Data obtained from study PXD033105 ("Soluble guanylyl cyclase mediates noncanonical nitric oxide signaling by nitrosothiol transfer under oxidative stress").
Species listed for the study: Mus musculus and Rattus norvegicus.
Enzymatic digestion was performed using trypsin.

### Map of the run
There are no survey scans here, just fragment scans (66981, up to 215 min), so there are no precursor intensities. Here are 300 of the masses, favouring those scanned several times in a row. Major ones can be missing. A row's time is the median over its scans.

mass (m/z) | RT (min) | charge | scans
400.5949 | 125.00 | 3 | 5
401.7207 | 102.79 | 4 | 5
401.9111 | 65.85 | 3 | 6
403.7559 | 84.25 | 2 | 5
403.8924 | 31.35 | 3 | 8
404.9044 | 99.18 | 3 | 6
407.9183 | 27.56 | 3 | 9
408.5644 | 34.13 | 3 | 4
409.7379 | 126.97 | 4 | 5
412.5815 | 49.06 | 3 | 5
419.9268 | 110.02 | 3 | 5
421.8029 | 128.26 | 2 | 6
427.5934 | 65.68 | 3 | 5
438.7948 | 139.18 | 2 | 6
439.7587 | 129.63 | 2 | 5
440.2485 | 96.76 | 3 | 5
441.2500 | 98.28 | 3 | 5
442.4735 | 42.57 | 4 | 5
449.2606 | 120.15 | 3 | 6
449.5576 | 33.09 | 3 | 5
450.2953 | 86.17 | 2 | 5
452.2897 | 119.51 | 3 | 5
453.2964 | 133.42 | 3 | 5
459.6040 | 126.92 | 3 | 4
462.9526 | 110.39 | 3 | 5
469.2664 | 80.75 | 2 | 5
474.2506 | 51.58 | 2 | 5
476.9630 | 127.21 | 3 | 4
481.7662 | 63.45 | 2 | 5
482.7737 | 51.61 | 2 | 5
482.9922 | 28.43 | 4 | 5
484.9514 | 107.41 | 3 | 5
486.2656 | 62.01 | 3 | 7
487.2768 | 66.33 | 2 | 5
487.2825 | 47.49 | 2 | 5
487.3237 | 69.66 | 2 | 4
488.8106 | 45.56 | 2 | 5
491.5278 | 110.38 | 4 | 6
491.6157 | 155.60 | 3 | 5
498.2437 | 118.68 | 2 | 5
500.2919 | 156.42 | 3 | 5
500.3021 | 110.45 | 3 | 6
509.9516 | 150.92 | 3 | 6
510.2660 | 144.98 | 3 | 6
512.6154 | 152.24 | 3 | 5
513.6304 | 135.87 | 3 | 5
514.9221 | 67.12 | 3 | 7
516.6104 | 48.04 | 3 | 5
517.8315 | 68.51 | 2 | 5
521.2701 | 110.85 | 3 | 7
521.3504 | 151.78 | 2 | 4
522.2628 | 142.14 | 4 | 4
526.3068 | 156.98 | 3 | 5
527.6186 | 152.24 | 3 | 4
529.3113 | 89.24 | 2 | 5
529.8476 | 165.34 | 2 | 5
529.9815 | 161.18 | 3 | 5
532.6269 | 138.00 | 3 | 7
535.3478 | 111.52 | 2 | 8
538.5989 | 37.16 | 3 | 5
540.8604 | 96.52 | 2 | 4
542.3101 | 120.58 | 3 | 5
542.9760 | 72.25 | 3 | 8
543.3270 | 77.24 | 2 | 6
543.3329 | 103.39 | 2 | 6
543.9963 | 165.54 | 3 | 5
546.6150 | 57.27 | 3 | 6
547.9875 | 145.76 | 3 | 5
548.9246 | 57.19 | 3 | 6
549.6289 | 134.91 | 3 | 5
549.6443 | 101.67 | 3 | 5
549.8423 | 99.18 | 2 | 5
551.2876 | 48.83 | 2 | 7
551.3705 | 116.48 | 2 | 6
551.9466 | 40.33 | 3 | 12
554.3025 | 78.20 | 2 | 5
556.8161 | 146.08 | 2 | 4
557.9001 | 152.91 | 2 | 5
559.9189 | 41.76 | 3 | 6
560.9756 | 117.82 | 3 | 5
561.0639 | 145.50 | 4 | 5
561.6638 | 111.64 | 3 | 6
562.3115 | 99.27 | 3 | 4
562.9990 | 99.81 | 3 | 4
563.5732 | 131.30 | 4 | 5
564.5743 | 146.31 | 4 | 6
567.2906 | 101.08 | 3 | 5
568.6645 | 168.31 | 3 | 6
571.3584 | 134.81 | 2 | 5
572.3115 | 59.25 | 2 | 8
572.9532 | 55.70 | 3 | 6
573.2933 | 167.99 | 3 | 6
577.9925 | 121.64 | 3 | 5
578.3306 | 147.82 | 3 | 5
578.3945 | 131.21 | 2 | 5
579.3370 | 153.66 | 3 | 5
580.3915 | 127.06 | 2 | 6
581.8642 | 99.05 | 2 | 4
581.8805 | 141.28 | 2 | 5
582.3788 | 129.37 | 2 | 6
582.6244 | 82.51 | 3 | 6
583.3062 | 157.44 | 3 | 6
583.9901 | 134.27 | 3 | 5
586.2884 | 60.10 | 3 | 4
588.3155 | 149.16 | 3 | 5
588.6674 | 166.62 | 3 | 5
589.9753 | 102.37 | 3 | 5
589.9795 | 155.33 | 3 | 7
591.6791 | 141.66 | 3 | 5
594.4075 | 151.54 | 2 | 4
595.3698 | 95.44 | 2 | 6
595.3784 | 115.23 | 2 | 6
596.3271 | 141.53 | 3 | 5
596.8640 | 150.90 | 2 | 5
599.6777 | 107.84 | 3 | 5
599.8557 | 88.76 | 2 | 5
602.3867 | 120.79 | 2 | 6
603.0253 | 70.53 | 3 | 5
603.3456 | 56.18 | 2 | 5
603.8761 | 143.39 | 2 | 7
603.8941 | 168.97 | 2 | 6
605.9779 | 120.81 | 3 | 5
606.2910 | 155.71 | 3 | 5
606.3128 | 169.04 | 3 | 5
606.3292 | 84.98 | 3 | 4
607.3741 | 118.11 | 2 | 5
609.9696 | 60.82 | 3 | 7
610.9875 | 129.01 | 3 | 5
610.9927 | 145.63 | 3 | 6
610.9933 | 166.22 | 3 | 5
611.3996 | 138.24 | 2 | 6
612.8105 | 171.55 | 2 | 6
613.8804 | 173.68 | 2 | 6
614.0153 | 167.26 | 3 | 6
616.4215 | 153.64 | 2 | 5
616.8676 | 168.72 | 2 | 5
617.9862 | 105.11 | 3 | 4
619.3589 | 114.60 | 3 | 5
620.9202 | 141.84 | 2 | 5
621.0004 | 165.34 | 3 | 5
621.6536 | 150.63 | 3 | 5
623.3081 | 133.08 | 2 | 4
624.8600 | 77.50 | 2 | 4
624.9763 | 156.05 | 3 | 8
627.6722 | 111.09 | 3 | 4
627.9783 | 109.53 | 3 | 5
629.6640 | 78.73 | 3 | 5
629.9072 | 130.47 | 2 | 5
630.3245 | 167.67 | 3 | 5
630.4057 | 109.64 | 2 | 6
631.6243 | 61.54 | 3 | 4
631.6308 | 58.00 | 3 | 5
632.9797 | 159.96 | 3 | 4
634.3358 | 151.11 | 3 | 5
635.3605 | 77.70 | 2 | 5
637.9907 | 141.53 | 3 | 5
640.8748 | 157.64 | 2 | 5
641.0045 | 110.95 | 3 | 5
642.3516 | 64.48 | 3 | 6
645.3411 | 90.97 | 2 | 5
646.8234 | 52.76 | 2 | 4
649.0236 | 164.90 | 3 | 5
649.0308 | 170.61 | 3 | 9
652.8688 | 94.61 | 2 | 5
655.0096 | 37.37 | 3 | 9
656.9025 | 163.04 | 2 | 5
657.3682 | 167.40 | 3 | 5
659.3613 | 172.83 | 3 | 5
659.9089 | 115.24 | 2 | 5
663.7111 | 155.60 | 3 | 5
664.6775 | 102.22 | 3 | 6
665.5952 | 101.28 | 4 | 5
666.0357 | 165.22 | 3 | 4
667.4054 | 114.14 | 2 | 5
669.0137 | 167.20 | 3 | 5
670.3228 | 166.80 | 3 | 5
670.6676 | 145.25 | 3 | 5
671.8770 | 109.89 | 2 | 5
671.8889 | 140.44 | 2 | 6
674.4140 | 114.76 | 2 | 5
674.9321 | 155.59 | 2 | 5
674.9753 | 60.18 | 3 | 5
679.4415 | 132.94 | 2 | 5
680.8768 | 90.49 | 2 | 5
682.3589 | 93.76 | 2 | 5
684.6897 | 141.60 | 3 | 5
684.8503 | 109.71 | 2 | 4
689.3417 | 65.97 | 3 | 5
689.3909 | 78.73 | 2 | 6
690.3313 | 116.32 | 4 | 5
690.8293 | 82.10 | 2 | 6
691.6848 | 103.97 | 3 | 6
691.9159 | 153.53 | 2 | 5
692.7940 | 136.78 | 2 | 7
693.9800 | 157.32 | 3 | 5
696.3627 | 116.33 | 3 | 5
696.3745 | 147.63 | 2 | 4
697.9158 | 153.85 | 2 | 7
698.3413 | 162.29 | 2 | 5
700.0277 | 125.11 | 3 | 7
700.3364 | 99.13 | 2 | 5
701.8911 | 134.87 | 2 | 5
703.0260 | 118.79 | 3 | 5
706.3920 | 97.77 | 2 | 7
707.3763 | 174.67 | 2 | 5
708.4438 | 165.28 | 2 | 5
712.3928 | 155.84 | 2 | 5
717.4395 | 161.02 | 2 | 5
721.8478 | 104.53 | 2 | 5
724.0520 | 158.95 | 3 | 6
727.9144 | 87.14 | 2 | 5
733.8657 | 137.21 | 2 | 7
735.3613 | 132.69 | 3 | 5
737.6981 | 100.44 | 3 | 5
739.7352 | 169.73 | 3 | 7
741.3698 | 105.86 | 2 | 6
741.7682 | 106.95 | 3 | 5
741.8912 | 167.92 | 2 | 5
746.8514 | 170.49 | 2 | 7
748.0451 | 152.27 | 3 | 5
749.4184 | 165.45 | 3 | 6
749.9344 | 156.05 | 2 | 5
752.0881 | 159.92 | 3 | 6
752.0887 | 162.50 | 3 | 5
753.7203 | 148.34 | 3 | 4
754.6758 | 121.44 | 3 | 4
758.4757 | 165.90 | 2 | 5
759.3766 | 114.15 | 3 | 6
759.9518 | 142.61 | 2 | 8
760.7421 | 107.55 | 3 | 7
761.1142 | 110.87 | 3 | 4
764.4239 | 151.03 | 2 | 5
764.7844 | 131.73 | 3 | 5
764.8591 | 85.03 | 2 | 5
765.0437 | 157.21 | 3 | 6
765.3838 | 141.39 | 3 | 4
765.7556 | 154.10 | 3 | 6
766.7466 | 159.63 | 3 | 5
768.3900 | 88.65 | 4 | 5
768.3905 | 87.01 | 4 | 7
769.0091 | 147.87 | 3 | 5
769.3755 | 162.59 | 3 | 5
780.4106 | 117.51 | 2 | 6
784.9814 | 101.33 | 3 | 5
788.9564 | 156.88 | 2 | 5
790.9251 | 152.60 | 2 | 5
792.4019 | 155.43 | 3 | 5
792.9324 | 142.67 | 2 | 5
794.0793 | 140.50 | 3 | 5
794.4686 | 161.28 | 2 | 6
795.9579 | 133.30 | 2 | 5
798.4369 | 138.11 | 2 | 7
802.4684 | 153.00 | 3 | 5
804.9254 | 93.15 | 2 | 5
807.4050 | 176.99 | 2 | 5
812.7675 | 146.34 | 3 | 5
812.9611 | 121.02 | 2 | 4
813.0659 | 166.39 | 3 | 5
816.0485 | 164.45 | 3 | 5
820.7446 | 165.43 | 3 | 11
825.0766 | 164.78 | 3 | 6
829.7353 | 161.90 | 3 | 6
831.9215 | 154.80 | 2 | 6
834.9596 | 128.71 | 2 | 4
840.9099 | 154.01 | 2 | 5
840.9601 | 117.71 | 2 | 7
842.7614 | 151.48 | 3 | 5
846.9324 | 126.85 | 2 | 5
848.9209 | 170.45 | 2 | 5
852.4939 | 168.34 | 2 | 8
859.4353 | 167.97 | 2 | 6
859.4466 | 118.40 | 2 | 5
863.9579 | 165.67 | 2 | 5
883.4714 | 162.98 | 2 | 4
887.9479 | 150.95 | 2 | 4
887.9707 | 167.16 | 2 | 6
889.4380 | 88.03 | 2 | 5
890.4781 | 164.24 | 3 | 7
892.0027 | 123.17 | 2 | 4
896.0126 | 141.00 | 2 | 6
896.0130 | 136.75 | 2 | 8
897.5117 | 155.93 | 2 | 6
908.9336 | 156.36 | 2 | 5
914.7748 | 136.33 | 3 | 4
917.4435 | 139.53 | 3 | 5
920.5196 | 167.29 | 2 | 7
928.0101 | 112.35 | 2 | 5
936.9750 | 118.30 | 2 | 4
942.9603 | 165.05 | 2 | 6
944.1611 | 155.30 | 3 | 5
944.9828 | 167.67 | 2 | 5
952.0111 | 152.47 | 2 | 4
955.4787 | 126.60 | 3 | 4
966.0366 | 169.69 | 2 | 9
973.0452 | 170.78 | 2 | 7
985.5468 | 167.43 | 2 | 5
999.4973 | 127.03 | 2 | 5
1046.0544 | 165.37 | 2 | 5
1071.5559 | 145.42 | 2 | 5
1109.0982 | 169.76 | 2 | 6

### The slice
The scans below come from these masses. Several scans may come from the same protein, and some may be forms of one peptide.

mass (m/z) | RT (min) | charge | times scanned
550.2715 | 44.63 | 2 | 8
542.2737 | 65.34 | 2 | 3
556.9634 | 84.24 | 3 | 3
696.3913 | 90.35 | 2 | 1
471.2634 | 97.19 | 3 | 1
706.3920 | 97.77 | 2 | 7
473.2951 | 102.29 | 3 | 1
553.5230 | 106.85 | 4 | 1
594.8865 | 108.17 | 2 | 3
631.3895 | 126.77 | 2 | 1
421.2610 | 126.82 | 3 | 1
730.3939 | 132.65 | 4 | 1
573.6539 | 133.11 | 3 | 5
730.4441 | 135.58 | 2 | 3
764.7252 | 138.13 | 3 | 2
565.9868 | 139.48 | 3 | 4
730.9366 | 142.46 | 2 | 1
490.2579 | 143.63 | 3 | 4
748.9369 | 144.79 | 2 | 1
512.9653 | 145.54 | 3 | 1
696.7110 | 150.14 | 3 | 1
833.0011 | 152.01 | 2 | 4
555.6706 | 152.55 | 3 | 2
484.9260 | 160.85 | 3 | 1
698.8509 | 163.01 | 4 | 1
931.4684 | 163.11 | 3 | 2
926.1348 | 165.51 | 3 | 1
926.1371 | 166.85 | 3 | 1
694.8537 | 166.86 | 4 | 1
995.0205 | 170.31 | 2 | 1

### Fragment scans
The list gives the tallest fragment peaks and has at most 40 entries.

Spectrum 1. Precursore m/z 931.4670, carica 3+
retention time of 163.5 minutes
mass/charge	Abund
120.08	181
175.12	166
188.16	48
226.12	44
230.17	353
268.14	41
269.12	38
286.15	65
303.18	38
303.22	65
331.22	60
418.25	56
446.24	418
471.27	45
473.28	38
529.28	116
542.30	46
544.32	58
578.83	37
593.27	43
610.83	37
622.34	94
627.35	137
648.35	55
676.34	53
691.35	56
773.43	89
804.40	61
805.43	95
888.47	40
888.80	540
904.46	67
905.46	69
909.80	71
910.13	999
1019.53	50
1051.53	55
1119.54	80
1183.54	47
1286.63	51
Matched peaks: Imm-F 120.08, y1+ 175.12, cleaved tag 230.17, y2-NH3+ 286.15, y2+ 303.18, a1+ 303.22, b1+ 331.22, a2+ 418.25, b2+ 446.24, y4+ 473.28, b3-CH4SO+ 529.28, y5+ 544.32, y9-CH4SO++ 578.83, b3+ 593.27, y9++ 610.83, y6-CH4SO+ 627.35, b4-CH4SO+ 676.34, y6+ 691.35, y12-CH4SO++ 773.43, b5-CH4SO+ 804.40, y12++ 805.43, b6-CH4SO+ 905.46, precursor-CH4SO+++ 910.13, b14++ 1051.53, b8-CH4SO+ 1119.54, b8+ 1183.54
Possible sequences:
1) [+229.1629]-TDM[+15.9949]FQTVDLFEGK[+229.1629]DM[+15.9949]AAVQR (very high)
Protein: Transgelin (Tagln, P31232, Rattus norvegicus)

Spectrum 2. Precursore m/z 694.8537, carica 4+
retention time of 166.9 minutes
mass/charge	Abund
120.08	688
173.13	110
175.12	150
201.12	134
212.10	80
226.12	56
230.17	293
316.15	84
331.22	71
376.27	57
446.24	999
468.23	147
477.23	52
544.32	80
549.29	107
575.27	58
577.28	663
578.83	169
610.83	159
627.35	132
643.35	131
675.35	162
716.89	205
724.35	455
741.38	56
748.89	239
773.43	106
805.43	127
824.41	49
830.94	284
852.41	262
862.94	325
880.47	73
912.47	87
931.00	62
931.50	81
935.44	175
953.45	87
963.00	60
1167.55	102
Against scan 1, this peptide measures about 15.99 Da lighter. The peaks in common include that scan's b1+, b2+, y1+, y5+, y9++ and y12++. Moved by the same mass: scan 1's b3+ to 577.28, b8+ to 1167.55.
Matched peaks: Imm-F 120.08, internal TV-CO 173.13, y1+ 175.12, internal TV 201.12, cleaved tag 230.17, internal TVD 316.15, b1+ 331.22, b2+ 446.24, y5+ 544.32, a3+ 549.29, b3+ 577.28, y9-CH4SO++ 578.83, y9++ 610.83, y6-CH4SO+ 627.35, y10-CH4SO++ 643.35, y10++ 675.35, y11-CH4SO++ 716.89, b4+ 724.35, y11++ 748.89, y12-CH4SO++ 773.43, y12++ 805.43, a5+ 824.41, y13-CH4SO++ 830.94, b5+ 852.41, y13++ 862.94, y14-CH4SO++ 880.47, y14++ 912.47, y15-CH4SO++ 931.00, y15-CH4SO++ isotope 931.50, b6-H2O+ 935.44, b6+ 953.45, y15++ 963.00, b8+ 1167.55
Possible sequences:
1) [+229.1629]-TDMFQTVDLFEGK[+229.1629]DM[+15.9949]AAVQR (high)
2) [+229.1629]-TDMFQTVDLYEGK[+229.1629]DMAAVQR (very low)
Another sequence also explains some of the peaks.
Protein: Transgelin (Tagln, P31232, Rattus norvegicus)

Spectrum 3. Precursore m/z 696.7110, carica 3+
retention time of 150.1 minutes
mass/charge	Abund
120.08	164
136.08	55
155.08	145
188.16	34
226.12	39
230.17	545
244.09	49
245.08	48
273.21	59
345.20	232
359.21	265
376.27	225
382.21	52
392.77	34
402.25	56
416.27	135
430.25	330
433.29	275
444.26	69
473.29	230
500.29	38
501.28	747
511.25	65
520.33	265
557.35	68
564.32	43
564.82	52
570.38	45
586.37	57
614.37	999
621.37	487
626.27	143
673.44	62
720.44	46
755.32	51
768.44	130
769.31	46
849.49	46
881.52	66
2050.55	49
Matched peaks: internal PG 155.08, cleaved tag 230.17, internal NE 244.09, internal ED 245.08, b1+ 359.21, y1+ 376.27, internal PGLN 382.21, a2+ 402.25, y2-NH3+ 416.27, b2+ 430.25, y2+ 433.29, a3+ 473.29, b3+ 501.28, internal PGLNE 511.25, y3+ 520.33, a4+ 586.37, b4+ 614.37, y4+ 621.37, internal PGLNED 626.27, y5+ 720.44, b6+ 768.44, y6+ 849.49, b7+ 881.52
Possible sequences:
1) [+229.1629]-EAAIPGLNEDEVTSGK[+229.1629] (very high)
Protein: Nuclear autoantigenic sperm protein (Nasp, Q66HD3, Rattus norvegicus)

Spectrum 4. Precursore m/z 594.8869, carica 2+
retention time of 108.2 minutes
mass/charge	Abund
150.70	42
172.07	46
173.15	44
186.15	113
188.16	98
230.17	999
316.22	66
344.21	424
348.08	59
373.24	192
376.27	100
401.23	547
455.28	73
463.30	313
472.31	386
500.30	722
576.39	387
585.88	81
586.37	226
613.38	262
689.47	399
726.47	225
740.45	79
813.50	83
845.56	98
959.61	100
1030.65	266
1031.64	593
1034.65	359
Matched peaks: cleaved tag 230.17, a1+ 316.22, b1+ 344.21, a2+ 373.24, y1+ 376.27, b2+ 401.23, y2+ 463.30, a3+ 472.31, b3+ 500.30, y3+ 576.39, precursor-H2O++ 585.88, precursor-NH3++ 586.37, b4+ 613.38, y4+ 689.47, b5+ 726.47, b6+ 813.50, y6+ 845.56
Possible sequences:
1) [+229.1629]-NGVILSK[+229.1629] (very high)
Protein: Transgelin (Tagln, P31232, Rattus norvegicus)

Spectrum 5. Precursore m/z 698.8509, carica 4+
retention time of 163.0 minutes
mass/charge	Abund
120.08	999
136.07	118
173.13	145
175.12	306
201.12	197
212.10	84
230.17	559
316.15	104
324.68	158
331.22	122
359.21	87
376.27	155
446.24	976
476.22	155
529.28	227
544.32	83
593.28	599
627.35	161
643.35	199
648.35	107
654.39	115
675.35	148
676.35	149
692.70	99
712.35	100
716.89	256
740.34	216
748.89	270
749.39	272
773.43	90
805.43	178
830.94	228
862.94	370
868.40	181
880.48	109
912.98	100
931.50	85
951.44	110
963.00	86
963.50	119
Matched peaks: Imm-F 120.08, Imm-Y 136.07, internal TV-CO 173.13, y1+ 175.12, internal TV 201.12, cleaved tag 230.17, internal TVD 316.15, b1+ 331.22, b2+ 446.24, b3-CH4SO+ 529.28, y5+ 544.32, b3+ 593.28, y6+ 675.35, b4-CH4SO+ 676.35, a4+ 712.35, b4+ 740.34, y11++ 748.89, y11++ isotope 749.39, y12++ 805.43, y13++ 862.94, b5+ 868.40, b6-H2O+ 951.44, y15++ 963.00, y15++ isotope 963.50
Possible sequences:
1) [+229.1629]-TDM[+15.9949]FQTVDLYEGK[+229.1629]DMAAVQR (moderate)
2) [+229.1629]-TDM[+15.9949]FQTVDLFEGK[+229.1629]DM[+15.9949]AAVQR (very low)
Another sequence also explains some of the peaks.

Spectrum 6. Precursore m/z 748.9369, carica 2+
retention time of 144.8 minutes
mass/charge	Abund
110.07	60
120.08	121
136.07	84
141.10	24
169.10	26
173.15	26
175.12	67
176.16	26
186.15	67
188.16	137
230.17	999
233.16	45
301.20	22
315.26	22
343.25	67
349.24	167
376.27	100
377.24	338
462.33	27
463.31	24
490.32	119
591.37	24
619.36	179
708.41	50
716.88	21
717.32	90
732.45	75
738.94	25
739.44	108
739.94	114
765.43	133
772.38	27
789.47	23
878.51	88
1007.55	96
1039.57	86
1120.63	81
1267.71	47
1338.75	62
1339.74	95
Matched peaks: Imm-F 120.08, cleaved tag 230.17, a1+ 349.24, y1+ 376.27, b1+ 377.24, a2+ 462.33, y2+ 463.31, b2+ 490.32, a3+ 591.37, b3+ 619.36, y5+ 708.41, b4+ 732.45, y6+ 765.43, b5+ 789.47, y7+ 878.51, y8+ 1007.55, y9+ 1120.63
Possible sequences:
1) [+229.1629]-FIEIGSGTSK[+229.1629] (very high)
Protein: RISC-loading complex subunit TARBP2 (Tarbp2, Q3SWU0, Rattus norvegicus)

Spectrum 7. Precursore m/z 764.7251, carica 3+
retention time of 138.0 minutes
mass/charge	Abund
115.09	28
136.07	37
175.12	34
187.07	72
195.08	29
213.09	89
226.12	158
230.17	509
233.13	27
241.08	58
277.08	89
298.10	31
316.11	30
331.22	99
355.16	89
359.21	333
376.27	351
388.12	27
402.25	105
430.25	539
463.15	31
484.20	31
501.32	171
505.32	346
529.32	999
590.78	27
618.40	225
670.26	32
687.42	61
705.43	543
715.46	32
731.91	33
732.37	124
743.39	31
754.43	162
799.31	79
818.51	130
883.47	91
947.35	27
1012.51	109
Matched peaks: internal EG 187.07, internal PQ 226.12, cleaved tag 230.17, internal EM[+15.9949] 277.08, internal EEG-H2O 298.10, internal EEG 316.11, a1+ 331.22, internal PQE 355.16, b1+ 359.21, y1+ 376.27, a2+ 402.25, b2+ 430.25, internal GEEM[+15.9949] 463.15, internal PQEE 484.20, a3+ 501.32, y2+ 505.32, b3+ 529.32, y3+ 618.40, internal PQEEGE 670.26, y4-H2O+ 687.42, y4+ 705.43, precursor-CH4SO+++ 743.39, b5+ 754.43, y5+ 818.51, b6+ 883.47, b7+ 1012.51
Possible sequences:
1) [+229.1629]-EAVPQEEGEEM[+15.9949]ISLEK[+229.1629] (very high)
Protein: Nuclear autoantigenic sperm protein (Nasp, Q66HD3, Rattus norvegicus)

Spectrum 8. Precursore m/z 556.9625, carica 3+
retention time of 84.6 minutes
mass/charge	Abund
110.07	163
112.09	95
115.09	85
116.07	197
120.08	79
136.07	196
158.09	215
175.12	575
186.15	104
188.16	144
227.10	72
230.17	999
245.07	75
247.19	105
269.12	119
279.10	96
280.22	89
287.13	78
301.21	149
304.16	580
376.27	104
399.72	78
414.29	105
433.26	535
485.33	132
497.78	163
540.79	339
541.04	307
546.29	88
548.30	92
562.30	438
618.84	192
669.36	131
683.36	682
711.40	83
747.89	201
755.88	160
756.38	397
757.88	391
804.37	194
Matched peaks: Imm-R-NH3 112.09, Imm-Y 136.07, y1-NH3+ 158.09, y1+ 175.12, cleaved tag 230.17, internal DE 245.07, internal YD 279.10, y2-NH3+ 287.13, y2+ 304.16, b3++ 433.26, b4++ 497.78, y4+ 546.29, b5++ 562.30, b6++ 618.84, b7++ 683.36, b8++ 747.89, y6+ 804.37
Possible sequences:
1) [+229.1629]-K[+229.1629]YDEELEER (very high)
Protein: Transgelin (Tagln, P31232, Rattus norvegicus)

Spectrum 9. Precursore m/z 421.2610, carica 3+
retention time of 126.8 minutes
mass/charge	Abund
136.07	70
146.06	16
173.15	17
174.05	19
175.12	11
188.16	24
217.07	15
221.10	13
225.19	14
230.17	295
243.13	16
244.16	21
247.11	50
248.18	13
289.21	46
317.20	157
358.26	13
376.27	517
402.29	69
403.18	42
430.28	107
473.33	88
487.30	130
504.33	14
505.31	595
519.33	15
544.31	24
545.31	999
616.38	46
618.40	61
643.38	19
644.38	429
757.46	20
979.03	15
Matched peaks: cleaved tag 230.17, internal IE 243.13, y2-H2O++ 244.16, a1+ 289.21, b1+ 317.20, y1-H2O+ 358.26, y1+ 376.27, a2+ 402.29, b2+ 430.28, y2-H2O+ 487.30, y2+ 505.31, b3+ 545.31, a4+ 616.38, y3+ 618.40, b4+ 644.38, b5+ 757.46
Possible sequences:
1) [+229.1629]-SIDVIEK[+229.1629] (very high)
Protein: Nuclear autoantigenic sperm protein (Nasp, Q66HD3, Rattus norvegicus)

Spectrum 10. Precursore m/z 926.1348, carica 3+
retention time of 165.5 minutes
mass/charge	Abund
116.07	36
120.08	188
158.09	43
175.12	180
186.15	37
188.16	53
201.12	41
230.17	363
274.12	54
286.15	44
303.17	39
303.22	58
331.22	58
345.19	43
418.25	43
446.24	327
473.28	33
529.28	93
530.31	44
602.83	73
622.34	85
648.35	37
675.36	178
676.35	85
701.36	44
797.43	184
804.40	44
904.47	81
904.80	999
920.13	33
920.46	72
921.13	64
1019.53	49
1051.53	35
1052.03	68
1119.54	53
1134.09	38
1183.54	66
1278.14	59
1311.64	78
The same neutral mass as scan 2, in a different charge state. A modification may sit on another residue here, which would move the fragments between the two sites. Shared peaks include scan 2's b1+, b2+ and y1+.
Matched peaks: Imm-F 120.08, y1-NH3+ 158.09, y1+ 175.12, internal TV 201.12, cleaved tag 230.17, internal MAA 274.12, y2-NH3+ 286.15, y2+ 303.17, a1+ 303.22, b1+ 331.22, a2+ 418.25, b2+ 446.24, y4+ 473.28, b3-CH4SO+ 529.28, internal GK[+229.1629]D 530.31, y9++ 602.83, y6+ 675.36, y12++ 797.43, b5-CH4SO+ 804.40, y14++ 904.47, precursor-CH4SO+++ 904.80, precursor-H2O+++ 920.13, precursor-NH3+++ 920.46, b14++ 1051.53, b14++ isotope 1052.03, b8-CH4SO+ 1119.54, b8+ 1183.54
Possible sequences:
1) [+229.1629]-TDM[+15.9949]FQTVDLFEGK[+229.1629]DMAAVQR (high)
Protein: Transgelin (Tagln, P31232, Rattus norvegicus)

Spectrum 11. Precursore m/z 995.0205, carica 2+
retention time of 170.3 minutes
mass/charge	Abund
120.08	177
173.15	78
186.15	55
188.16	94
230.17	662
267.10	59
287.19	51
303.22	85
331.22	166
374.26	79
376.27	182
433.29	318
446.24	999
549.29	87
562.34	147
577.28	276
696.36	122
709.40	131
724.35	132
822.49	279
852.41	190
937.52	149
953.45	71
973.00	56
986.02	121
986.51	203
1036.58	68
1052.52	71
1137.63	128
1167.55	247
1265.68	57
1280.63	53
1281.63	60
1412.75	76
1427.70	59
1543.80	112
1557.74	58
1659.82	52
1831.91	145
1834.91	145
Relative to scan 2, this peptide measures about 787.36 Da lighter. Recurring here: that scan's b1+, b2+, b3+, b4+, b5+, b6+ and b8+.
Matched peaks: Imm-F 120.08, cleaved tag 230.17, a1+ 303.22, b1+ 331.22, y1+ 376.27, y2+ 433.29, b2+ 446.24, a3+ 549.29, y3+ 562.34, b3+ 577.28, a4+ 696.36, y4+ 709.40, b4+ 724.35, y5+ 822.49, b5+ 852.41, y6+ 937.52, b6+ 953.45, precursor-H2O++ 986.02, precursor-NH3++ 986.51, y7+ 1036.58, b7+ 1052.52, y8+ 1137.63, b8+ 1167.55, y9+ 1265.68, b9+ 1280.63, b9+ isotope 1281.63, y10+ 1412.75, b10+ 1427.70, y11+ 1543.80
Possible sequences:
1) [+229.1629]-TDMFQTVDLFEGK[+229.1629] (very high)
Protein: Transgelin (Tagln, P31232, Rattus norvegicus)

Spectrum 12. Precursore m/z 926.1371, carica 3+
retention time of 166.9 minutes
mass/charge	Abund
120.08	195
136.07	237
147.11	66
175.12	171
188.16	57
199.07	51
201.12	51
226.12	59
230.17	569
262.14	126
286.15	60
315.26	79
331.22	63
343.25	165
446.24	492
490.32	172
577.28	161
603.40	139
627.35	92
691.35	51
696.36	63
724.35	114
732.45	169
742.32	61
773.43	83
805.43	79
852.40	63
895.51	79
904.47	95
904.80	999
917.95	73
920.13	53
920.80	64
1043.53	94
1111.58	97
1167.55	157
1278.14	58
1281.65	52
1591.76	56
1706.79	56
The same neutral mass as scan 2, at another charge and at about the same time. The peaks in common include that scan's b1+, b2+, b3+, b4+, b5+, b8+, y1+ and y12++.
Matched peaks: Imm-F 120.08, y1+ 175.12, cleaved tag 230.17, y2-NH3+ 286.15, b1+ 331.22, b2+ 446.24, b3+ 577.28, y6-CH4SO+ 627.35, y6+ 691.35, a4+ 696.36, b4+ 724.35, y12-CH4SO++ 773.43, y12++ 805.43, b5+ 852.40, precursor-CH4SO+++ 904.80, precursor-H2O+++ 920.13, b14++ 1043.53, b8+ 1167.55
Possible sequences:
1) [+229.1629]-TDMFQTVDLFEGK[+229.1629]DM[+15.9949]AAVQR (high)
Protein: Transgelin (Tagln, P31232, Rattus norvegicus)

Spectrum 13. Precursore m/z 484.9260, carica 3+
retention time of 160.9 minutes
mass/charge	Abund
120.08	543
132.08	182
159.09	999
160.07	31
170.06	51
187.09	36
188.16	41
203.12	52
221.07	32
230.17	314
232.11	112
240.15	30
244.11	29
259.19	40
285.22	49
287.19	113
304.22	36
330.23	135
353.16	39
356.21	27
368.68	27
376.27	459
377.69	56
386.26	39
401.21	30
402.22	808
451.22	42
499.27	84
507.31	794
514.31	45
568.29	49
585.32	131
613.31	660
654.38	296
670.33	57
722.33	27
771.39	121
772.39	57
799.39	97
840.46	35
Matched peaks: Imm-F 120.08, Imm-W 159.09, cleaved tag 230.17, a1+ 259.19, b1+ 287.19, y1+ 376.27, b2+ 402.22, b3+ 499.27, y2+ 507.31, a4+ 585.32, b4+ 613.31, y3+ 654.38, a5+ 771.39, b5+ 799.39, y4+ 840.46
Possible sequences:
1) [+229.1629]-GDPNWFMK[+229.1629] (very high)
Protein: Transgelin (Tagln, P31232, Rattus norvegicus)

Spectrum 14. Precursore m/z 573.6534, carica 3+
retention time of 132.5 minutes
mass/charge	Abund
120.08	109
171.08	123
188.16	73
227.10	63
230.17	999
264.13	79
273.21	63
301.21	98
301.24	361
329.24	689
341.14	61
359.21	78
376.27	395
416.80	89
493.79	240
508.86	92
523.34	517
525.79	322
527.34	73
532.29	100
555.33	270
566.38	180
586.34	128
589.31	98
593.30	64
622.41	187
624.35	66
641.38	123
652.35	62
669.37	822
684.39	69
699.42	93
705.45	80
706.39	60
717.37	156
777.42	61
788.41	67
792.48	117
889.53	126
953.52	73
Matched peaks: Imm-F 120.08, internal PE 227.10, cleaved tag 230.17, a1+ 301.24, b1+ 329.24, internal PEN 341.14, y1+ 376.27, y7-CH4SO++ 493.79, y2+ 523.34, y7++ 525.79, a3+ 527.34, b3+ 555.33, y3+ 622.41, a4+ 641.38, b4-NH3+ 652.35, b4+ 669.37, y4-CH4SO+ 705.45, y5-CH4SO+ 792.48, y6-CH4SO+ 889.53, y6+ 953.52
Possible sequences:
1) [+229.1629]-VPENPPSM[+15.9949]VFK[+229.1629] (very high)
Protein: Transgelin (Tagln, P31232, Rattus norvegicus)

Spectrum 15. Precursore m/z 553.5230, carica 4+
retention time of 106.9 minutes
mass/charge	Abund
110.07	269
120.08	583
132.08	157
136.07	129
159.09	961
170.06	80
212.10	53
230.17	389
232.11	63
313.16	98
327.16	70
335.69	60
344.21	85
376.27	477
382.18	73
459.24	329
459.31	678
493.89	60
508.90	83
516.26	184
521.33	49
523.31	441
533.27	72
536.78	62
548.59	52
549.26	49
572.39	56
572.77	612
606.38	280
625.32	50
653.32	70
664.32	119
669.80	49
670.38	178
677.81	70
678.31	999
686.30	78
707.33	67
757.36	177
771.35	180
Matched peaks: Imm-H 110.07, Imm-F 120.08, Imm-Y 136.07, Imm-W 159.09, internal PN 212.10, cleaved tag 230.17, b4++ 327.16, y3++ 335.69, b1+ 344.21, y1+ 376.27, b8+++ 382.18, b2+ 459.24, y2-CH4SO+ 459.31, b3+ 516.26, y2+ 523.31, precursor-NH3++++ 549.26, b8++ 572.77, y3-CH4SO+ 606.38, a4+ 625.32, b4+ 653.32, b10-NH3++ 669.80, y3+ 670.38, b10++ 678.31, b11++ 771.35
Possible sequences:
1) [+229.1629]-NDGHYRGDPNWFM[+15.9949]K[+229.1629] (very high)
Protein: Transgelin (Tagln, P31232, Rattus norvegicus)

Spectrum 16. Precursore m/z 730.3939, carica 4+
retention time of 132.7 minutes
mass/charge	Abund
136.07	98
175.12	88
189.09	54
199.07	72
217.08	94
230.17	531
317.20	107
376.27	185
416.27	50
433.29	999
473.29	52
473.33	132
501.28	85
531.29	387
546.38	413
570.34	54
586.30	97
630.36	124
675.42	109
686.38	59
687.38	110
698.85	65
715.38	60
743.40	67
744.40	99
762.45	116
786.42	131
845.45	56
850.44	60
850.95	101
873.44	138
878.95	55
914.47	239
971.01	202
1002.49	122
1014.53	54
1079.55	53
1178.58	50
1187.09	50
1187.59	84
Matched peaks: internal SE-CO 189.09, internal SE-H2O 199.07, internal SE 217.08, cleaved tag 230.17, b1+ 317.20, y1+ 376.27, b2+ 416.27, y2+ 433.29, internal K[+229.1629]D 473.29, b3+ 531.29, y3+ 546.38, internal PK[+229.1629]D 570.34, b4+ 630.36, y4+ 675.42, b5+ 687.38, b6+ 744.40, y5+ 762.45, b11++ 786.42, a7+ 845.45, b12++ 850.44, b12++ isotope 850.95, b7+ 873.44, b13++ 878.95, b14++ 914.47, b15++ 971.01, b8+ 1002.49, b16++ 1014.53, y16-NH3++ 1079.55, b19-NH3++ 1178.58, b19++ 1187.09, b19++ isotope 1187.59
Possible sequences:
1) [+229.1629]-SVDVGGEEPK[+229.1629]DQGAISESELGK[+229.1629] (very high)
Protein: Nuclear autoantigenic sperm protein (Nasp, Q66HD3, Rattus norvegicus)

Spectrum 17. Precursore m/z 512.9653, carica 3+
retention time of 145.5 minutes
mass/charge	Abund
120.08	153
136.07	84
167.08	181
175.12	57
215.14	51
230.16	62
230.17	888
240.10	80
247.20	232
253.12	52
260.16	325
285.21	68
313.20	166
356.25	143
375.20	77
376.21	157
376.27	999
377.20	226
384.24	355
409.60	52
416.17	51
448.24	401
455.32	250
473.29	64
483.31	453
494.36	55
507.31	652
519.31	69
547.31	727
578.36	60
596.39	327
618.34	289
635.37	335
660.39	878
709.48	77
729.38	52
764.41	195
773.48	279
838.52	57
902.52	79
Matched peaks: cleaved tag 230.17, y1+ 376.27, b1+ 377.20, b2-CH4SO+ 384.24, b2+ 448.24, b3-CH4SO+ 483.31, y2+ 507.31, a3+ 519.31, b3+ 547.31, b4-CH4SO+ 596.39, y3-NH3+ 618.34, y3+ 635.37, b4+ 660.39, b5-CH4SO+ 709.48, y4+ 764.41, b5+ 773.48, b6-CH4SO+ 838.52, b6+ 902.52
Possible sequences:
1) [+229.1629]-M[+15.9949]AVLLEQMK[+229.1629] (very high)
Protein: Nuclear autoantigenic sperm protein (Nasp, Q66HD3, Rattus norvegicus)

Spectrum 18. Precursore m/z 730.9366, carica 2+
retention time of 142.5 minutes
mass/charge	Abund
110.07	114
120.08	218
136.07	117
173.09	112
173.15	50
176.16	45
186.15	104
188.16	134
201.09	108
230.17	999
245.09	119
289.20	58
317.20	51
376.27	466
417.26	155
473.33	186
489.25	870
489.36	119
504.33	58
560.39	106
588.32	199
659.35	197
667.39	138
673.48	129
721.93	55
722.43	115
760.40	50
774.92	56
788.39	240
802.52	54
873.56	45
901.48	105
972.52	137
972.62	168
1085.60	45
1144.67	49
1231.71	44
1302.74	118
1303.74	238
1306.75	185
Matched peaks: internal AE-CO 173.09, internal AE 201.09, cleaved tag 230.17, a1+ 289.20, b1+ 317.20, y1+ 376.27, b3+ 489.25, y2+ 489.36, y3+ 560.39, b4+ 588.32, b5+ 659.35, y4+ 673.48, precursor-H2O++ 721.93, a6+ 760.40, b6+ 788.39, y5+ 802.52, y6+ 873.56, b7+ 901.48, b8+ 972.52, y7+ 972.62, b9+ 1085.60, y9+ 1144.67
Possible sequences:
1) [+229.1629]-SGN[+0.9840]VAELALK[+229.1629] (very high)
Protein: Nuclear autoantigenic sperm protein (Nasp, Q66HD3, Rattus norvegicus)

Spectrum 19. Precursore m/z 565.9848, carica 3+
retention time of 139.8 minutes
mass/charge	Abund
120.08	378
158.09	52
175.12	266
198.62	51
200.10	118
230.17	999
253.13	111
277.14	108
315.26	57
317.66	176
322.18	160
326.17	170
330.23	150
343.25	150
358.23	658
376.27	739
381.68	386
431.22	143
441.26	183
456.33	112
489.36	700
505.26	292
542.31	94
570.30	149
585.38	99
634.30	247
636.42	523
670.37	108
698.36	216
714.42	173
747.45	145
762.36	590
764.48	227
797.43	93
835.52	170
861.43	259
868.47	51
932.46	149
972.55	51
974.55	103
Matched peaks: Imm-F 120.08, internal AQ 200.10, cleaved tag 230.17, a1+ 330.23, b1+ 358.23, y1+ 376.27, b2-CH4SO+ 441.26, y2+ 489.36, b2+ 505.26, b3-CH4SO+ 570.30, b3+ 634.30, y3+ 636.42, b4-CH4SO+ 698.36, y4-NH3+ 747.45, b4+ 762.36, y4+ 764.48, b5-CH4SO+ 797.43, y5+ 835.52, b5+ 861.43, b6-CH4SO+ 868.47, b6+ 932.46
Possible sequences:
1) [+229.1629]-QM[+15.9949]EQVAQFLK[+229.1629] (very high)
Protein: Transgelin (Tagln, P31232, Rattus norvegicus)

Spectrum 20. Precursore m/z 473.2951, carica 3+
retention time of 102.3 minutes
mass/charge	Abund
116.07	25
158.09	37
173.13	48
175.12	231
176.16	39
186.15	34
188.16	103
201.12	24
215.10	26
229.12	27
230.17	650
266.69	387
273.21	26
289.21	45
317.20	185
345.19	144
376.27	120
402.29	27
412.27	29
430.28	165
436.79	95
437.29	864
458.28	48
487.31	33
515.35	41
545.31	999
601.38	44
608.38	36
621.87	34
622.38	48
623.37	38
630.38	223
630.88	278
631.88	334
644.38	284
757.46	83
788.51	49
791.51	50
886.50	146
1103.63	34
Relative to scan 9, this peptide measures about 156.10 Da heavier. The peaks in common include that scan's b1+, b2+, b3+, b4+ and b5+.
Matched peaks: y1-NH3+ 158.09, y1+ 175.12, internal ID-CO 201.12, internal DV 215.10, internal ID 229.12, cleaved tag 230.17, y2++ 266.69, a1+ 289.21, b1+ 317.20, a2+ 402.29, b2-H2O+ 412.27, b2+ 430.28, y5++ 437.29, internal EK[+229.1629] 487.31, y2-NH3+ 515.35, b3+ 545.31, b4+ 644.38, b5+ 757.46, b6+ 886.50
Possible sequences:
1) [+229.1629]-SIDVIEK[+229.1629]R (very high)
Protein: Nuclear autoantigenic sperm protein (Nasp, Q66HD3, Rattus norvegicus)

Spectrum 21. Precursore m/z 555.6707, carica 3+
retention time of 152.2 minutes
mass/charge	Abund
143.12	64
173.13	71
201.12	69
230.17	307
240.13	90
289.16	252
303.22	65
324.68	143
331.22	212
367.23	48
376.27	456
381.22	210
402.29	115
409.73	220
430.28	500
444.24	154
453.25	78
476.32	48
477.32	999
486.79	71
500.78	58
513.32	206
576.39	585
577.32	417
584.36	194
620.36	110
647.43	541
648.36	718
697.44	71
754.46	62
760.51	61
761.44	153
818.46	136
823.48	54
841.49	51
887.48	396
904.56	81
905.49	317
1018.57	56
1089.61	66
Matched peaks: internal SL-CO 173.13, internal SL 201.12, cleaved tag 230.17, a1+ 303.22, b1+ 331.22, y1+ 376.27, a2+ 402.29, b2+ 430.28, y2+ 477.32, b3-CH4SO+ 513.32, y3+ 576.39, b3+ 577.32, b4-CH4SO+ 584.36, a4+ 620.36, y4+ 647.43, b4+ 648.36, b5-CH4SO+ 697.44, b6-CH4SO+ 754.46, y5+ 760.51, b5+ 761.44, b6+ 818.46, b7-CH4SO+ 841.49, b7-H2O+ 887.48, y7+ 904.56, b7+ 905.49, b8+ 1018.57, b9+ 1089.61
Possible sequences:
1) [+229.1629]-TVM[+15.9949]ALGSLAVTK[+229.1629] (very high)
Protein: Transgelin (Tagln, P31232, Rattus norvegicus)

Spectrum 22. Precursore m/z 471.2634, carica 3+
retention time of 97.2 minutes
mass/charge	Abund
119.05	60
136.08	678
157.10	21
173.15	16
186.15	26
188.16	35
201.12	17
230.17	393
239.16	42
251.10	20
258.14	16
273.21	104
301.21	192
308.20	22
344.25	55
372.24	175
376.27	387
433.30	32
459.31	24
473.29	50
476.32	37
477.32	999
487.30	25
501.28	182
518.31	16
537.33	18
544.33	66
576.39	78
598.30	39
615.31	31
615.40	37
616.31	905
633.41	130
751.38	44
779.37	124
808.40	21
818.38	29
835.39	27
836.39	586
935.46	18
Matched peaks: Imm-Y 136.08, internal GV 157.10, internal VT 201.12, cleaved tag 230.17, y2++ 239.16, internal GVT 258.14, a1+ 273.21, b1+ 301.21, y4-H2O++ 308.20, a2+ 344.25, b2+ 372.24, y1+ 376.27, y2-H2O+ 459.31, a3+ 473.29, y2+ 477.32, b3+ 501.28, y3+ 576.39, b4-H2O+ 598.30, y4-H2O+ 615.40, b4+ 616.31, y4+ 633.41, a5+ 751.38, b5+ 779.37, a6+ 808.40, b6-H2O+ 818.38, b6+ 836.39, b7+ 935.46
Possible sequences:
1) [+229.1629]-AAEDYGVTK[+229.1629] (very high)
Protein: Transgelin (Tagln, P31232, Rattus norvegicus)

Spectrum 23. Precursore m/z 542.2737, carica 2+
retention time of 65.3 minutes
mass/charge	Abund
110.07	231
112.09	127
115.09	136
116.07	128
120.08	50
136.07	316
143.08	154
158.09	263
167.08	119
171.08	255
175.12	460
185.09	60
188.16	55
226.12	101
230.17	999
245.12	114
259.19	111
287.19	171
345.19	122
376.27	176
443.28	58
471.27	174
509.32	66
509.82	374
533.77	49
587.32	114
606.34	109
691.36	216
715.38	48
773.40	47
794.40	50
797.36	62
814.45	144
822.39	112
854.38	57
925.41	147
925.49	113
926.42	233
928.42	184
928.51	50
Matched peaks: Imm-R-NH3 112.09, Imm-Y 136.07, y1-NH3+ 158.09, y1+ 175.12, cleaved tag 230.17, y2-NH3+ 245.12, a1+ 259.19, b1+ 287.19, a3+ 443.28, b3+ 471.27, b5+ 691.36, a6+ 794.40, y7+ 797.36, b6+ 822.39
Possible sequences:
1) [+229.1629]-GPSYGMSR (very high)
Protein: Transgelin (Tagln, P31232, Rattus norvegicus)

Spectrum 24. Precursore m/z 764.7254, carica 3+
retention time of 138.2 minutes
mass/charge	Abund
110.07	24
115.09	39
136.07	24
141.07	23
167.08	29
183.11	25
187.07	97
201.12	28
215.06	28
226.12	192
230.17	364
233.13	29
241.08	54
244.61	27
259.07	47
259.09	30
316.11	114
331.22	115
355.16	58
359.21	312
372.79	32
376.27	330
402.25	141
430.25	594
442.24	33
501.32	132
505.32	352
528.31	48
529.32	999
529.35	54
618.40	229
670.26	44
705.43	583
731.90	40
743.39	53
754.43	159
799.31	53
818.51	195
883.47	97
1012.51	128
The same precursor as scan 7 and at about the same time. The peaks in common include that scan's b5+, b6+, b7+, y1+, y2+, y3+, y4+ and y5+.
Matched peaks: internal IS-H2O 183.11, internal EG 187.07, internal IS 201.12, internal PQ 226.12, cleaved tag 230.17, internal EE-H2O 241.08, internal EE 259.09, internal EEG 316.11, a1+ 331.22, internal PQE 355.16, b1+ 359.21, y1+ 376.27, a2+ 402.25, b2+ 430.25, a3+ 501.32, y2+ 505.32, b3+ 529.32, y3+ 618.40, internal PQEEGE 670.26, y4+ 705.43, precursor-CH4SO+++ 743.39, b5+ 754.43, y5+ 818.51, b6+ 883.47, b7+ 1012.51
Possible sequences:
1) [+229.1629]-EAVPQEEGEEM[+15.9949]ISLEK[+229.1629] (very high)
Protein: Nuclear autoantigenic sperm protein (Nasp, Q66HD3, Rattus norvegicus)

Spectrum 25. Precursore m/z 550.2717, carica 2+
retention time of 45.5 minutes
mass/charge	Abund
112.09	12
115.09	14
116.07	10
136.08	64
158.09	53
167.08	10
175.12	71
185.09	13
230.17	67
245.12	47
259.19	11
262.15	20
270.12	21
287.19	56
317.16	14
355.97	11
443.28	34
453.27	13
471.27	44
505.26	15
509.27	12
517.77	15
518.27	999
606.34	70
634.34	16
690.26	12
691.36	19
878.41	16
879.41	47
Against scan 23, the neutral mass is about 16.00 Da heavier. The peaks in common include that scan's b1+, b3+, b5+ and y1+.
Matched peaks: Imm-R-NH3 112.09, Imm-Y 136.08, y1-NH3+ 158.09, y1+ 175.12, cleaved tag 230.17, y2-NH3+ 245.12, a1+ 259.19, y2+ 262.15, b1+ 287.19, a3+ 443.28, b3-H2O+ 453.27, b3+ 471.27, precursor-CH4SO++ 518.27, a4+ 606.34, b4+ 634.34, b5+ 691.36
Possible sequences:
1) [+229.1629]-GPSYGM[+15.9949]SR (very high)
Protein: Transgelin (Tagln, P31232, Rattus norvegicus)

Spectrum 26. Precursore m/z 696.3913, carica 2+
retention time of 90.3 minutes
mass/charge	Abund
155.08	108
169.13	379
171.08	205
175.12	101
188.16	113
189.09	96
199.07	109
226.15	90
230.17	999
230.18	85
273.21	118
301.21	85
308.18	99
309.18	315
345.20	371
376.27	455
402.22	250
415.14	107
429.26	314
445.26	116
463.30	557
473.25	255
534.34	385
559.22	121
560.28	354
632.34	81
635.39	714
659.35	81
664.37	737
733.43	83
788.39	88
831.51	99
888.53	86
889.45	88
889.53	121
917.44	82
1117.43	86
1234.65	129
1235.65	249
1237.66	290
Matched peaks: cleaved tag 230.17, b1+ 345.20, y1+ 376.27, b2+ 402.22, a3+ 445.26, b3+ 473.25, b4+ 560.28, b5+ 659.35, y4+ 733.43, b6+ 788.39, a7+ 889.45, b7+ 917.44
Possible sequences:
1) [+229.1629]-DGASVEEVK[+229.1629] (very high)
Protein: Nuclear autoantigenic sperm protein (Nasp, Q66HD3, Rattus norvegicus)

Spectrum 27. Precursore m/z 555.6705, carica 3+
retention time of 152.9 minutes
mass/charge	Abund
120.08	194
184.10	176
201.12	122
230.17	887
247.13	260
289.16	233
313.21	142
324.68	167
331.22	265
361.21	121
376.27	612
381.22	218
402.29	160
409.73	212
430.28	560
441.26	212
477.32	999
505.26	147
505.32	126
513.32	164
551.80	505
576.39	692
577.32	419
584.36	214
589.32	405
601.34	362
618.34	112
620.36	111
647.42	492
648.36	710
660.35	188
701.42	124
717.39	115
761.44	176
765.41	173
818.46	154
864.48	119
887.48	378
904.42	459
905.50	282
Same precursor as scan 21. Recurring here: scan 21's b3+, b4+, b5+, b6+, y1+, y2+, y3+ and y4+.
Matched peaks: internal SL 201.12, cleaved tag 230.17, b1+ 331.22, y1+ 376.27, a2+ 402.29, b2+ 430.28, y2+ 477.32, b3-CH4SO+ 513.32, y3+ 576.39, b3+ 577.32, b4-CH4SO+ 584.36, a4+ 620.36, y4+ 647.42, b4+ 648.36, b5+ 761.44, b6+ 818.46, b7-H2O+ 887.48
Possible sequences:
1) [+229.1629]-TVM[+15.9949]ALGSLAVTK[+229.1629] (very high)
Protein: Transgelin (Tagln, P31232, Rattus norvegicus)

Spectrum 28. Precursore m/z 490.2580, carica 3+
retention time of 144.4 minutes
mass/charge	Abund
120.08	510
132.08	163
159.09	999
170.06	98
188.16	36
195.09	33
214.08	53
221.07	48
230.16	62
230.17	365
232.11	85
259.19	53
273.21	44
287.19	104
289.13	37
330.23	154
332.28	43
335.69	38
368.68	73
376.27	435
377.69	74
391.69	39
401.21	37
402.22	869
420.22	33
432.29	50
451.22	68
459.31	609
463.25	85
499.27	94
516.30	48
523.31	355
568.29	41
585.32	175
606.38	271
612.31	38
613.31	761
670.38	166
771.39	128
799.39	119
Compared with scan 13, this peptide measures about 16.00 Da heavier. Recurring here: scan 13's b1+, b2+, b3+, b4+, b5+ and y1+. Moved by the same mass: that scan's y2+ to 523.31, y3+ to 670.38.
Matched peaks: Imm-F 120.08, Imm-W 159.09, cleaved tag 230.17, a1+ 259.19, b1+ 287.19, y3++ 335.69, y1+ 376.27, b2+ 402.22, y4-NH3++ 420.22, y2-CH4SO+ 459.31, b3+ 499.27, y2+ 523.31, a4+ 585.32, y3-CH4SO+ 606.38, b4+ 613.31, y3+ 670.38, a5+ 771.39, b5+ 799.39
Possible sequences:
1) [+229.1629]-GDPNWFM[+15.9949]K[+229.1629] (very high)
Protein: Transgelin (Tagln, P31232, Rattus norvegicus)

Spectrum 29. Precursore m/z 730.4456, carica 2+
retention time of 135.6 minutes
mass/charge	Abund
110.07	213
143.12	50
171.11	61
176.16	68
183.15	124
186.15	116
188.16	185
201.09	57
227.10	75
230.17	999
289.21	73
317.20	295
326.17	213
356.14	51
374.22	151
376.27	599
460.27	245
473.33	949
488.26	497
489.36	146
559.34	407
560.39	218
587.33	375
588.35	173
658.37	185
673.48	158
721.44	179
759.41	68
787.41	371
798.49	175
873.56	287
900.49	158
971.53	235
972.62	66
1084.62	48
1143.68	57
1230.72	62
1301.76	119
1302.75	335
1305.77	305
Relative to scan 18, this peptide measures about 0.98 Da lighter. Recurring here: that scan's b1+, y1+, y2+, y3+, y4+, y6+ and y7+. Moved by the same mass: scan 18's b3+ to 488.26, b4+ to 587.33, b5+ to 658.37, b6+ to 787.41, b7+ to 900.49.
Matched peaks: internal VA-CO 143.12, internal VA 171.11, internal AE 201.09, cleaved tag 230.17, a1+ 289.21, b1+ 317.20, b2+ 374.22, y1+ 376.27, a3+ 460.27, b3+ 488.26, y2+ 489.36, a4+ 559.34, y3+ 560.39, b4+ 587.33, b5+ 658.37, y4+ 673.48, precursor-H2O++ 721.44, a6+ 759.41, b6+ 787.41, y6+ 873.56, b7+ 900.49, b8+ 971.53, y7+ 972.62, b9+ 1084.62, y9+ 1143.68
Possible sequences:
1) [+229.1629]-SGNVAELALK[+229.1629] (very high)
Protein: Nuclear autoantigenic sperm protein (Nasp, Q66HD3, Rattus norvegicus)

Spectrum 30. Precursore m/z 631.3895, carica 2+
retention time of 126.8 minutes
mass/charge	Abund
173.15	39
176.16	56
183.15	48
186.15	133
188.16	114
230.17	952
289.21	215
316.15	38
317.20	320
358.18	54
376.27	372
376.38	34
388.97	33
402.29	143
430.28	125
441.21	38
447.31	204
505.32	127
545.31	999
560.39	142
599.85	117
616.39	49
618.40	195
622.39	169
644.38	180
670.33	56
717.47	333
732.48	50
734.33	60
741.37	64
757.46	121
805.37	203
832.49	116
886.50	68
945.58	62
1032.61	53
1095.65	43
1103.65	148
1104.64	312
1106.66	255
The same neutral mass as scan 9, in a different charge state and at about the same time. Recurring here: scan 9's b1+, b2+, b3+, b4+, b5+, y1+, y2+ and y3+.
Matched peaks: cleaved tag 230.17, a1+ 289.21, b1+ 317.20, y1+ 376.27, a2+ 402.29, b2+ 430.28, y2+ 505.32, b3+ 545.31, a4+ 616.39, y3+ 618.40, precursor-H2O++ 622.39, b4+ 644.38, y4+ 717.47, b5+ 757.46, y5+ 832.49, b6+ 886.50, y6+ 945.58
Possible sequences:
1) [+229.1629]-SIDVIEK[+229.1629] (very high)
Protein: Nuclear autoantigenic sperm protein (Nasp, Q66HD3, Rattus norvegicus)

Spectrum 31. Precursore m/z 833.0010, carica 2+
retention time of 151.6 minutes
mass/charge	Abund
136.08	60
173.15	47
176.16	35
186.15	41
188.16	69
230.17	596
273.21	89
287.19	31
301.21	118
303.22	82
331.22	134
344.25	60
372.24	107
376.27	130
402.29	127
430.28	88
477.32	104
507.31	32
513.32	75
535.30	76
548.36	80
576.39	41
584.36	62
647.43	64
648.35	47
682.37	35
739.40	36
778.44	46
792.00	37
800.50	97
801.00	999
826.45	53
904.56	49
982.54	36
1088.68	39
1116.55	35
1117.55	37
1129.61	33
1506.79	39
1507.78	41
Same neutral mass as scan 27, in a different charge state. Shared peaks include scan 27's b1+, b2+, b4+, y1+, y2+, y3+ and y4+.
Matched peaks: cleaved tag 230.17, a1+ 303.22, b1+ 331.22, y1+ 376.27, a2+ 402.29, b2+ 430.28, y2+ 477.32, b3-CH4SO+ 513.32, y3+ 576.39, b4-CH4SO+ 584.36, y4+ 647.43, b4+ 648.35, precursor-CH4SO++ 801.00, y7+ 904.56, y9+ 1088.68
Possible sequences:
1) [+229.1629]-TVM[+15.9949]ALGSLAVTK[+229.1629] (very high)
Protein: Transgelin (Tagln, P31232, Rattus norvegicus)

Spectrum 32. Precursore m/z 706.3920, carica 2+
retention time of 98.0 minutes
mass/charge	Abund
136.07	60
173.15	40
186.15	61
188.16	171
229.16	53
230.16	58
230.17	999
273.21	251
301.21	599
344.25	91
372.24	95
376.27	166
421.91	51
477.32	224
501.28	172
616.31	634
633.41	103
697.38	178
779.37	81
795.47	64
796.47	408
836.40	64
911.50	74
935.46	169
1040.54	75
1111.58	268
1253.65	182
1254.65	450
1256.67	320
Same neutral mass as scan 22, at another charge. Shared peaks include scan 22's b3+, b4+, b5+, b6+, b7+, y1+, y2+ and y4+.
Matched peaks: Imm-Y 136.07, cleaved tag 230.17, a1+ 273.21, b1+ 301.21, a2+ 344.25, b2+ 372.24, y1+ 376.27, y2+ 477.32, b3+ 501.28, b4+ 616.31, y4+ 633.41, precursor-H2O++ 697.38, b5+ 779.37, y5+ 796.47, b6+ 836.40, y6+ 911.50, b7+ 935.46, y7+ 1040.54, y8+ 1111.58
Possible sequences:
1) [+229.1629]-AAEDYGVTK[+229.1629] (very high)
Protein: Transgelin (Tagln, P31232, Rattus norvegicus)

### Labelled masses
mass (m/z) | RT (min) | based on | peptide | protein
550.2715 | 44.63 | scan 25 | [+229.1629]-GPSYGM[+15.9949]SR | Tagln
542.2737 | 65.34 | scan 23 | [+229.1629]-GPSYGMSR | Tagln
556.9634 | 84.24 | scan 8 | [+229.1629]-K[+229.1629]YDEELEER | Tagln
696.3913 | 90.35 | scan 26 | [+229.1629]-DGASVEEVK[+229.1629] | Nasp
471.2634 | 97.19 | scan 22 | [+229.1629]-AAEDYGVTK[+229.1629] | Tagln
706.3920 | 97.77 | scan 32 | [+229.1629]-AAEDYGVTK[+229.1629] | Tagln
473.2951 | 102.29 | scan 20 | [+229.1629]-SIDVIEK[+229.1629]R | Nasp
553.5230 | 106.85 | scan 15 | [+229.1629]-NDGHYRGDPNWFM[+15.9949]K[+229.1629] | Tagln
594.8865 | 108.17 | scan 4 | [+229.1629]-NGVILSK[+229.1629] | Tagln
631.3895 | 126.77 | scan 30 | [+229.1629]-SIDVIEK[+229.1629] | Nasp
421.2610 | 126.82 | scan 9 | [+229.1629]-SIDVIEK[+229.1629] | Nasp
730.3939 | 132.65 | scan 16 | [+229.1629]-SVDVGGEEPK[+229.1629]DQGAISESELGK[+229.1629] | Nasp
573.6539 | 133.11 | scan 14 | [+229.1629]-VPENPPSM[+15.9949]VFK[+229.1629] | Tagln
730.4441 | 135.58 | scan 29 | [+229.1629]-SGNVAELALK[+229.1629] | Nasp
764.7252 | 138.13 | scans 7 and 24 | [+229.1629]-EAVPQEEGEEM[+15.9949]ISLEK[+229.1629] | Nasp
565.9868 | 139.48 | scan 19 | [+229.1629]-QM[+15.9949]EQVAQFLK[+229.1629] | Tagln
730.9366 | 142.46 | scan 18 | [+229.1629]-SGN[+0.9840]VAELALK[+229.1629] | Nasp
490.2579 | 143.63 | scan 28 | [+229.1629]-GDPNWFM[+15.9949]K[+229.1629] | Tagln
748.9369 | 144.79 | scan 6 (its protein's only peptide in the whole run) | [+229.1629]-FIEIGSGTSK[+229.1629] | Tarbp2 (rests on one peptide)
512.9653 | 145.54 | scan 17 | [+229.1629]-M[+15.9949]AVLLEQMK[+229.1629] | Nasp
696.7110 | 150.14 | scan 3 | [+229.1629]-EAAIPGLNEDEVTSGK[+229.1629] | Nasp
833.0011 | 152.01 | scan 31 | [+229.1629]-TVM[+15.9949]ALGSLAVTK[+229.1629] | Tagln
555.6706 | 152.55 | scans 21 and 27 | [+229.1629]-TVM[+15.9949]ALGSLAVTK[+229.1629] | Tagln
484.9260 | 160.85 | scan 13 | [+229.1629]-GDPNWFMK[+229.1629] | Tagln
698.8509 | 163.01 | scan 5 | [+229.1629]-TDM[+15.9949]FQTVDLYEGK[+229.1629]DMAAVQR (uncertain) | -
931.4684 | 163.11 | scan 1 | [+229.1629]-TDM[+15.9949]FQTVDLFEGK[+229.1629]DM[+15.9949]AAVQR | Tagln
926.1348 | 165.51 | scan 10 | [+229.1629]-TDM[+15.9949]FQTVDLFEGK[+229.1629]DMAAVQR | Tagln
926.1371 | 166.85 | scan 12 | [+229.1629]-TDMFQTVDLFEGK[+229.1629]DM[+15.9949]AAVQR | Tagln
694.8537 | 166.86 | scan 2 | [+229.1629]-TDMFQTVDLFEGK[+229.1629]DM[+15.9949]AAVQR | Tagln
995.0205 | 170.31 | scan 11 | [+229.1629]-TDMFQTVDLFEGK[+229.1629] | Tagln

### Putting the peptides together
- Scans 1, 2, 4, 8, 10, 11, 12, 13, 14, 15, 19, 21, 22, 23, 25, 27, 28, 31 and 32: 11 peptides of Transgelin (Tagln, P31232, Rattus norvegicus). These scans cover residues 5-12, 21-29, 58-64 and 79-154 of its 201 residues.
- Scans 3, 7, 9, 16, 17, 18, 20, 24, 26, 29 and 30: 8 peptides of Nuclear autoantigenic sperm protein (Nasp, Q66HD3, Rattus norvegicus). These scans cover residues 214-229, 255-270, 306-327, 395-403, 598-614 and 650-659 of its 776 residues.